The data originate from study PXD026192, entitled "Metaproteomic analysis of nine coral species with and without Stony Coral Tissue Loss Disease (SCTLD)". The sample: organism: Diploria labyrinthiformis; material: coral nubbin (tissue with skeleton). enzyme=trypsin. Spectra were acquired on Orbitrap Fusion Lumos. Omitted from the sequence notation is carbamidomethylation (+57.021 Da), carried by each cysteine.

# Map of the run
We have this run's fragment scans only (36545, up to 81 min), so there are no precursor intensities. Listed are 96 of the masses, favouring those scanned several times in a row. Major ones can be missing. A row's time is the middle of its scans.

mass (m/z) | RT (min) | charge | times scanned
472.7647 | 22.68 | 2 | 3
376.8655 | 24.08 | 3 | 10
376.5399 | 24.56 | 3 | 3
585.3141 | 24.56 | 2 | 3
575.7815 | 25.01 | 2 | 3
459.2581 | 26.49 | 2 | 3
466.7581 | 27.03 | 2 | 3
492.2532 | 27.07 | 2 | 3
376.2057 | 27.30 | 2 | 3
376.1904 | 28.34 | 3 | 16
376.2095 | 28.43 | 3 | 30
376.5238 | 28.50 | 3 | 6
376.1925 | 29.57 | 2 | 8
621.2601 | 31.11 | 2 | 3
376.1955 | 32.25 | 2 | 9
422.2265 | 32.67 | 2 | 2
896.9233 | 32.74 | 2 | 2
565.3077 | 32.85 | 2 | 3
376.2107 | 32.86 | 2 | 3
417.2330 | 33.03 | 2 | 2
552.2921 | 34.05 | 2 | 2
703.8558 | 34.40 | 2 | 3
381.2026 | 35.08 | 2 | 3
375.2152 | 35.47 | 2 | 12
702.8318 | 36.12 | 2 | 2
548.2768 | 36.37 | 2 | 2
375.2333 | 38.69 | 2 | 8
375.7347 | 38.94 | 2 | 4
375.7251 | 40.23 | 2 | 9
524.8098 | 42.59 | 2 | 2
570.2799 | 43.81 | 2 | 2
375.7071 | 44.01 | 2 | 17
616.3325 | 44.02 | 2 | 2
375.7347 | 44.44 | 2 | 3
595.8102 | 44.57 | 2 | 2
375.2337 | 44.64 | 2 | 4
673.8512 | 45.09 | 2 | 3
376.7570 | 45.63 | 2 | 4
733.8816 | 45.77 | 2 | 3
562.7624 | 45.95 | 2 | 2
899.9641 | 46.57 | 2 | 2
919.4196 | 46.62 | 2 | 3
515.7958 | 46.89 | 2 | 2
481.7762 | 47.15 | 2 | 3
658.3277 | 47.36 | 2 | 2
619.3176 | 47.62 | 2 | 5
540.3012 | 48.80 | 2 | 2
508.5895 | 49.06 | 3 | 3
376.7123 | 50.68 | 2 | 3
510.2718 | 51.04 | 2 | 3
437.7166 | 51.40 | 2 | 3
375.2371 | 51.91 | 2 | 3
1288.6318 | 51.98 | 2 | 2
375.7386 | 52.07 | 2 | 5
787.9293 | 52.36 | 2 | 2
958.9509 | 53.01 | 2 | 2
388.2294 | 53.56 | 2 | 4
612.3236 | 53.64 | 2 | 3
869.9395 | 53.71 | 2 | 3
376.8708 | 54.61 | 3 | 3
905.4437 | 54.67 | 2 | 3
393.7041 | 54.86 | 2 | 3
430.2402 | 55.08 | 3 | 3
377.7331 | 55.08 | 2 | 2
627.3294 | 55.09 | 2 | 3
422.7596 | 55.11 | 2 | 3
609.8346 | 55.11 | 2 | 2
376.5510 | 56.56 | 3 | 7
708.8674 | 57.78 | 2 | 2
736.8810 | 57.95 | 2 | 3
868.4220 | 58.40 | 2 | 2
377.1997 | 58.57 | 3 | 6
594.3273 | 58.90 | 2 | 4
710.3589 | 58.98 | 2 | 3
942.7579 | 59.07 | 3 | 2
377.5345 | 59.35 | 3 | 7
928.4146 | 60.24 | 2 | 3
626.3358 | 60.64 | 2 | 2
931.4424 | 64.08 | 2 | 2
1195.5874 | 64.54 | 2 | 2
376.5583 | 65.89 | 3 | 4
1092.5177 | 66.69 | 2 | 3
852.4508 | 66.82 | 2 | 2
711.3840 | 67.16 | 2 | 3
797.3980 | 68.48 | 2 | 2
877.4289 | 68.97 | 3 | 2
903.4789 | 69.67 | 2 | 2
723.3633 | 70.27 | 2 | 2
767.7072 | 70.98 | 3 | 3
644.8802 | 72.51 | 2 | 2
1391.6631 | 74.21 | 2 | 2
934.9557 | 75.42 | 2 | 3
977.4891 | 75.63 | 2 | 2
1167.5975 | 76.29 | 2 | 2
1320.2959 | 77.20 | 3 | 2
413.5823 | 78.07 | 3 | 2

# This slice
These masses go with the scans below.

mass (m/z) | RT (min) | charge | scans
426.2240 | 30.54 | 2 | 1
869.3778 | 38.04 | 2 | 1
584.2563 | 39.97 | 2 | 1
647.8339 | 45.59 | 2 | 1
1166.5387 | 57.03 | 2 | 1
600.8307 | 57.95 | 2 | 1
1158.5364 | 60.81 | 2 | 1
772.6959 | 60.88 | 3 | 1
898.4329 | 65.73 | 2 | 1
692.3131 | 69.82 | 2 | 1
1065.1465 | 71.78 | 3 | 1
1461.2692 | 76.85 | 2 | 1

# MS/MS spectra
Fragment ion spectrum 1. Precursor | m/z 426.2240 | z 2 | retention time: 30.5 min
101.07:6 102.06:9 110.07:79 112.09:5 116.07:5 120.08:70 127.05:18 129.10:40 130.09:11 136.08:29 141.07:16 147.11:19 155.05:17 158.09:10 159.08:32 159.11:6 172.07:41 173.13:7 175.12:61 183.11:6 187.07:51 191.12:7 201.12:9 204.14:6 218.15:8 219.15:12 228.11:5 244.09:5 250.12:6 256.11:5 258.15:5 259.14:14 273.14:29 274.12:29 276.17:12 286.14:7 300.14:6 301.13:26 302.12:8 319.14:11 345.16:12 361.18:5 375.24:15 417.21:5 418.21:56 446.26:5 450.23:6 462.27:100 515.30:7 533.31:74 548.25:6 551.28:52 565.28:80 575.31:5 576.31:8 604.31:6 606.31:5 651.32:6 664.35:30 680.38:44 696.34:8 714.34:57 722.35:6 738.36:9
Peptide: GNFASVTR (near certain, 99%)
Marked peaks:
* 462.27 = y4
* 533.31 = y5
* 120.08 = imm. F
* 175.12 = y1
* 680.38 = y6
* 172.07 = b2
* 301.13 = b3-H2O
* 155.05 = b2-NH3
* 375.24 = y3
* 259.14 = y2-NH3
* 276.17 = y2
* 319.14 = b3
* 158.09 = y1-NH3
* 302.12 = b3-NH3
* 515.30 = y5-H2O
* 258.15 = internal ASV
* 112.09 = imm. R-NH3

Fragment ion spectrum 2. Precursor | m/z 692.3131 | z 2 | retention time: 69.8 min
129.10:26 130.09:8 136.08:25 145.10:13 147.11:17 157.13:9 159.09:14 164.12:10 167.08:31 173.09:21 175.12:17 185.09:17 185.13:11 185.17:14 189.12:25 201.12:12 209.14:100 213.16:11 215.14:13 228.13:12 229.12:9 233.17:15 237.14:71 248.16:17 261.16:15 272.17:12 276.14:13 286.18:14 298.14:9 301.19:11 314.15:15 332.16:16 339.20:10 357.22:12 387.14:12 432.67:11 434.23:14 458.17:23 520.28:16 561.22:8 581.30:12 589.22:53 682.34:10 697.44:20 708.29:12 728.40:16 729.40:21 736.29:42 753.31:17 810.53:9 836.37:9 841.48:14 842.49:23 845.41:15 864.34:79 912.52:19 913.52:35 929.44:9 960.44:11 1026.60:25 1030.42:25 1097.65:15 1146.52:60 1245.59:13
Peptide: CPEAMFQPSFLG (near certain, 99%)
Marked peaks:
* 864.34 = b7
* 589.22 = b5
* 736.29 = b6
* 1030.42 = b9-H2O
* 189.12 = y2
* 458.17 = b4
* 332.16 = internal PSF
* 520.28 = y5
* 314.15 = internal PSF-H2O
* 708.29 = a6
* 387.14 = b3
* 298.14 = internal PEA
* 561.22 = a5

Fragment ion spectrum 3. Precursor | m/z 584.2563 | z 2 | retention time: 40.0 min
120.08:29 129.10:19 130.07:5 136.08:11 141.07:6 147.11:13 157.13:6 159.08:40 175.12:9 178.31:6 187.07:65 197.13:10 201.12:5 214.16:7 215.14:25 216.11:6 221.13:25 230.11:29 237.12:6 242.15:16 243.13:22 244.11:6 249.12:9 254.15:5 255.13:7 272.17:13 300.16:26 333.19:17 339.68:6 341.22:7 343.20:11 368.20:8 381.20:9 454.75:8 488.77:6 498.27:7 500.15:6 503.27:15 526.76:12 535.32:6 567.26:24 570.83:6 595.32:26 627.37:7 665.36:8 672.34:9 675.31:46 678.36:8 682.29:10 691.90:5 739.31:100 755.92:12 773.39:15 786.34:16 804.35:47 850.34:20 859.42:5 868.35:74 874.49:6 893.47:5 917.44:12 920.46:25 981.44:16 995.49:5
Peptide: N[+0.9840]ALEGDSM[+15.9949]WK (near certain, 98%)
Marked peaks:
* 739.31 = y6
* 868.35 = y7
* 187.07 = b2
* 804.35 = y7-CH4SO
* 675.31 = y6-CH4SO
* 159.08 = a2
* 300.16 = b3
* 567.26 = y4
* 850.34 = y7-H2O
* 129.10 = y1-H2O
* 333.19 = y2
* 981.44 = y8
* 147.11 = y1
* 917.44 = y8-CH4SO
* 682.29 = y5

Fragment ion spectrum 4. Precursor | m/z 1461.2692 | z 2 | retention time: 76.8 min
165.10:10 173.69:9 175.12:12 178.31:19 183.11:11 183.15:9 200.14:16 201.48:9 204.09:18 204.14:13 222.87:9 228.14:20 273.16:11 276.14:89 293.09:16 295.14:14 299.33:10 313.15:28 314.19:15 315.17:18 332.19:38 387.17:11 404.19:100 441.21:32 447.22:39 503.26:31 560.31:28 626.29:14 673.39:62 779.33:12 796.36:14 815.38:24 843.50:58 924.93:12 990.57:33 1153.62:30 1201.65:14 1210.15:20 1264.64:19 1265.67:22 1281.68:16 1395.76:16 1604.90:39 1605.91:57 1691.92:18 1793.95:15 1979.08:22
Peptide: FQQVPSQQGQ[+0.9840]TSPLLQYFGILLDQGK (long shot, 30%); or FQQVPSQQGQTSPLLQ[+0.9840]YFGILLDQGK (long shot, 25%); or FQQVPSQQGQTSPLLQYFGILLDQGK picked at isotope +1 (long shot, 15%); or FQQVPSQQ[+0.9840]GQTSPLLQYFGILLDQGK (long shot, 5%)
Marked peaks for the leading candidate:
* 404.19 = b3
* 276.14 = b2
* 673.39 = y6
* 843.50 = y8
* 1605.91 = y14 13C
* 1604.90 = y14
* 447.22 = y4
* 332.19 = y3
* 990.57 = y9
* 441.21 = internal PSQQ
* 503.26 = b4
* 1153.62 = y10
* 313.15 = internal PSQ
* 560.31 = y5
* 1979.08 = y18
* 228.14 = internal QV
* 1210.15 = y22++
* 315.17 = y3-NH3
* 200.14 = internal QV-CO
* 1281.68 = y11
* 295.14 = internal PSQ-H2O
* 204.14 = y2
* 387.17 = b3-NH3

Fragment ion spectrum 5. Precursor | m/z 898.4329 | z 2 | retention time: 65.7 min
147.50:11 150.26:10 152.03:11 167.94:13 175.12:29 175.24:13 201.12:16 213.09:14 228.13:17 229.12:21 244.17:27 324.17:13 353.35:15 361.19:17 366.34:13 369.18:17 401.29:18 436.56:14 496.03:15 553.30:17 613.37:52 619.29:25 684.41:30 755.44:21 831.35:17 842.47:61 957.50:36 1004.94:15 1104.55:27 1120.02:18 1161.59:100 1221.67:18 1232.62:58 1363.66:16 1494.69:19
Peptide: GMLDM[+15.9949]AGFDSAAPDIIR (likely, 75%); or GM[+15.9949]LDMAGFDSAAPDIIR (long shot, 15%)
Positional isomers that this scan does not fully resolve.
Marked peaks for the leading candidate:
* 1161.59 = y11
* 842.47 = y8
* 1232.62 = y12
* 613.37 = y5
* 957.50 = y9
* 684.41 = y6
* 175.12 = y1
* 755.44 = y7
* 229.12 = internal LD
* 1494.69 = y14
* 401.29 = y3
* 201.12 = internal LD-CO
* 213.09 = internal PD

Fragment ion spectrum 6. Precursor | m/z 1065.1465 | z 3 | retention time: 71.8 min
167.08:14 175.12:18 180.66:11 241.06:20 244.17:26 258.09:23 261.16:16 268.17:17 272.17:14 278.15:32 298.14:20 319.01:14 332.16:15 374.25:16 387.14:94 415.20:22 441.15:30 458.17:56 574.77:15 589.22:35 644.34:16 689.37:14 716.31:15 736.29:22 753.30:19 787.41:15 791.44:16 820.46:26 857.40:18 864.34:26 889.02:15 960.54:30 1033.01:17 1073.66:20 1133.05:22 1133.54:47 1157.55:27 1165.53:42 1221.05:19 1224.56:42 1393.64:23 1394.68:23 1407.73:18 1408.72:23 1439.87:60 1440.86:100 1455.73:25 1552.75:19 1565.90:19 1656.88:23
Relative to scan 2, this peptide measures about 1809.81 Da heavier. Recurring here: scan 2's b3, b4, b5, b6 and b7.
Peptide: CPEAMFQPSFLGM[+15.9949]ESAGIHETTYN[+0.9840]SIMK (likely, 80%)
Marked peaks:
* 387.14 = b3
* 458.17 = b4
* 1133.54 = y21-CH4SO++
* 1224.56 = y10
* 1165.53 = y21++
* 589.22 = b5
* 278.15 = y2
* 864.34 = b7
* 258.09 = b2
* 1394.68 = y12
* 736.29 = b6
* 298.14 = internal PEA
* 1552.75 = y14
* 1221.05 = y22-NH3++
* 857.40 = y7
* 332.16 = internal PSF

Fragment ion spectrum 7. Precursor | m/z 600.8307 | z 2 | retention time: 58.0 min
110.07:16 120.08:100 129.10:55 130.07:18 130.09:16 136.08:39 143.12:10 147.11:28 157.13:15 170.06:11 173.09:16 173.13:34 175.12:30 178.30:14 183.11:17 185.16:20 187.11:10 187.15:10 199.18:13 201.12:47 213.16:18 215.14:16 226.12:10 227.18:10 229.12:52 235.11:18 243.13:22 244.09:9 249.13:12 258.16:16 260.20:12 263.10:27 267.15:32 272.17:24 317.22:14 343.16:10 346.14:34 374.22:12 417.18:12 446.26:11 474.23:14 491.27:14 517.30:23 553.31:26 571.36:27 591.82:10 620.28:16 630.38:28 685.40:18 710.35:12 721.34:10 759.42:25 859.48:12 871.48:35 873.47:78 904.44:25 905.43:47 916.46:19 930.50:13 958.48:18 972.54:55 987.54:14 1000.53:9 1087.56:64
Peptide: IDVNELAEGLK (near certain, 99%)
Marked peaks:
* 873.47 = y8
* 1087.56 = y10
* 129.10 = y1-H2O
* 972.54 = y9
* 229.12 = b2
* 201.12 = a2
* 147.11 = y1
* 630.38 = y6
* 759.42 = y7
* 517.30 = y5
* 130.09 = y1-NH3
* 317.22 = y3
* 260.20 = y2
* 446.26 = y4
* 343.16 = internal VNE
* 591.82 = precursor-H2O++

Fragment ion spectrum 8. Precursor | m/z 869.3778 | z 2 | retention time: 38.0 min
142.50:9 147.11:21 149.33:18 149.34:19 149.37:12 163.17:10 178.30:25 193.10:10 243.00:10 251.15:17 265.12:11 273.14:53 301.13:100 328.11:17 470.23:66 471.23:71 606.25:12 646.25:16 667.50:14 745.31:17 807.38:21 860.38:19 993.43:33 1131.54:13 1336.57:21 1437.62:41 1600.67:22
Peptide: HYTDEVADSDDETIK (near certain, 99%)
Marked peaks:
* 301.13 = b2
* 273.14 = a2
* 1437.62 = y13
* 993.43 = y9
* 1600.67 = y14
* 1336.57 = y12
* 147.11 = y1
* 807.38 = y7
* 860.38 = precursor-H2O++
* 745.31 = b6
* 646.25 = b5
* 265.12 = internal YT

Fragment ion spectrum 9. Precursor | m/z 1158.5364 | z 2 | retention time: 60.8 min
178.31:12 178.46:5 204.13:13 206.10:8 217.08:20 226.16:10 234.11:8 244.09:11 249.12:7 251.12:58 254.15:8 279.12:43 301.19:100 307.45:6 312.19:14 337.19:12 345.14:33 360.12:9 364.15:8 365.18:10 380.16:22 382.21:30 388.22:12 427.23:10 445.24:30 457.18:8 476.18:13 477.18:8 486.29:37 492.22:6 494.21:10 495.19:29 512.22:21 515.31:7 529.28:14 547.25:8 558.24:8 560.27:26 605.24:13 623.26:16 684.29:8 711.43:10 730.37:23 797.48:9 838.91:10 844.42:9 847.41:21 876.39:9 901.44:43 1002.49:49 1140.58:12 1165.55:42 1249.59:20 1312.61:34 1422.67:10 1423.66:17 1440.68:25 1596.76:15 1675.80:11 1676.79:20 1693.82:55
Peptide: MFTDQPGVQFYTGNGLDGSPGK (near certain, 99%)
Marked peaks:
* 301.19 = y3
* 251.12 = a2
* 1693.82 = y17
* 1002.49 = y11
* 279.12 = b2
* 901.44 = y10
* 1165.55 = y12
* 1312.61 = y13
* 345.14 = internal TDQ
* 445.24 = y5
* 382.21 = internal QPGV
* 495.19 = b4
* 560.27 = y6
* 1440.68 = y14
* 730.37 = y8
* 380.16 = b3
* 847.41 = y17++
* 217.08 = internal TD
* 1676.79 = y17-NH3
* 1423.66 = y14-NH3
* 623.26 = b5
* 1596.76 = y16
* 529.28 = internal PGVQF
* 605.24 = b5-H2O
* 204.13 = y2
* 388.22 = y4
* 1675.80 = y17-H2O
* 244.09 = internal DQ
* 427.23 = y5-H2O
* 1422.67 = y14-H2O
* 838.91 = y17-NH3++
* 844.42 = y9
* 876.39 = b8
* 254.15 = internal PGV
* 364.15 = internal FTD
* 477.18 = b4-H2O
* 249.12 = internal FT

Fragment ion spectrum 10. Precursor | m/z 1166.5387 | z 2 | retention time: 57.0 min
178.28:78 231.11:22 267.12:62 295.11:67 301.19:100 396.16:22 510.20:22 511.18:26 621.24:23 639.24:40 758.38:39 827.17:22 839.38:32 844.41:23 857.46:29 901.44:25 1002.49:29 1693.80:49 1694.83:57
Compared with scan 9, the neutral mass is about 16.00 Da heavier. The peaks in common include that scan's y3, y9, y10, y11 and y17. Shifted by that mass: scan 9's b3 to 396.16.
Peptide: M[+15.9949]FTDQPGVQFYTGNGLDGSPGK (very likely, 90%)
Marked peaks:
* 301.19 = y3
* 295.11 = b2
* 267.12 = a2
* 1693.80 = y17
* 639.24 = b5
* 1002.49 = y11
* 511.18 = b4
* 901.44 = y10
* 844.41 = y9
* 621.24 = b5-H2O
* 396.16 = b3
* 231.11 = b2-CH4SO

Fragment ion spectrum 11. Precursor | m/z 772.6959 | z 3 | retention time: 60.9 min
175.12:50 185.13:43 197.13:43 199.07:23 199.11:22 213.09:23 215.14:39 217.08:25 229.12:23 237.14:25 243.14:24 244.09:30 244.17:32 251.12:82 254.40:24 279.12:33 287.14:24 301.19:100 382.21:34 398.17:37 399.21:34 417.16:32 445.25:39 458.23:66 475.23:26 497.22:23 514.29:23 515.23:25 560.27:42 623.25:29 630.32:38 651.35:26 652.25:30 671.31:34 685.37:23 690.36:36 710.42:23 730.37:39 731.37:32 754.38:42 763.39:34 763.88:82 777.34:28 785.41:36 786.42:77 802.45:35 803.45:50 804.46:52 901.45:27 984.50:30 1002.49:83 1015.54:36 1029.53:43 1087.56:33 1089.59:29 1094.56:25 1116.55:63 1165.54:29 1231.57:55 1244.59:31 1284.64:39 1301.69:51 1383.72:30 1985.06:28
Same neutral mass as scan 9, at another charge and at about the same time. Shared peaks include that scan's b5, y3, y5, y6, y8, y10, y11 and y12.
Peptide: MFTDQPGVQFYTGNGLDGSPGK (very likely, 90%)
Marked peaks:
* 301.19 = y3
* 1002.49 = y11
* 251.12 = a2
* 560.27 = y6
* 730.37 = y8
* 445.25 = y5
* 398.17 = internal DQPG
* 382.21 = internal QPGV
* 279.12 = b2
* 1165.54 = y12
* 623.25 = b5
* 901.45 = y10

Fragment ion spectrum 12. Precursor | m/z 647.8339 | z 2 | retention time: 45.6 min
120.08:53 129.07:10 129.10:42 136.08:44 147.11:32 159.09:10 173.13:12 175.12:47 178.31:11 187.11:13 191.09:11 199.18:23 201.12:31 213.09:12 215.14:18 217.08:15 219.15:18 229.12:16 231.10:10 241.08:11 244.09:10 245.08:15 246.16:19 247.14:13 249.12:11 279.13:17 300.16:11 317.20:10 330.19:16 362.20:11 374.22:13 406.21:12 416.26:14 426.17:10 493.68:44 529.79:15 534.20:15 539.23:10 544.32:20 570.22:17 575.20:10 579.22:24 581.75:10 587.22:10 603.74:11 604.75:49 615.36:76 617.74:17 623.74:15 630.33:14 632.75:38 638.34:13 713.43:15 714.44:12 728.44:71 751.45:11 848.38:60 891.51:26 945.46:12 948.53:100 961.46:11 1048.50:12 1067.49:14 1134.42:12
Peptide: MSQGYLAQVAAR (likely, 65%); or MSQGYIAQVAAR (long shot, 35%)
The I/L forms fit the peaks equally well.
Marked peaks for the leading candidate:
* 948.53 = y9
* 615.36 = y6
* 728.44 = y7
* 175.12 = y1
* 136.08 = imm. Y
* 891.51 = y8
* 544.32 = y5
* 246.16 = y2
* 416.26 = y4
* 191.09 = a2
* 961.46 = b9-NH3
* 300.16 = y3-NH3
* 317.20 = y3

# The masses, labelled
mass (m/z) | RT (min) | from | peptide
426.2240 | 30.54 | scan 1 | GNFASVTR
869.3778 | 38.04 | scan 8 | HYTDEVADSDDETIK
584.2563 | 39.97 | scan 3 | N[+0.9840]ALEGDSM[+15.9949]WK
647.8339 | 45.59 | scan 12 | MSQGYLAQVAAR (I or L uncertain)
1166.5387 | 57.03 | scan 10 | M[+15.9949]FTDQPGVQFYTGNGLDGSPGK
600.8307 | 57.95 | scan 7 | IDVNELAEGLK
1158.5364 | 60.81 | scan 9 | MFTDQPGVQFYTGNGLDGSPGK
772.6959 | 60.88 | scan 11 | MFTDQPGVQFYTGNGLDGSPGK
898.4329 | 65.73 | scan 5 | GMLDM[+15.9949]AGFDSAAPDIIR (site uncertain)
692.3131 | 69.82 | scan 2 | CPEAMFQPSFLG
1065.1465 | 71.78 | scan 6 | CPEAMFQPSFLGM[+15.9949]ESAGIHETTYN[+0.9840]SIMK (uncertain)
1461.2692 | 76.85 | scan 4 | FQQVPSQQGQ[+0.9840]TSPLLQYFGILLDQGK (only a guess)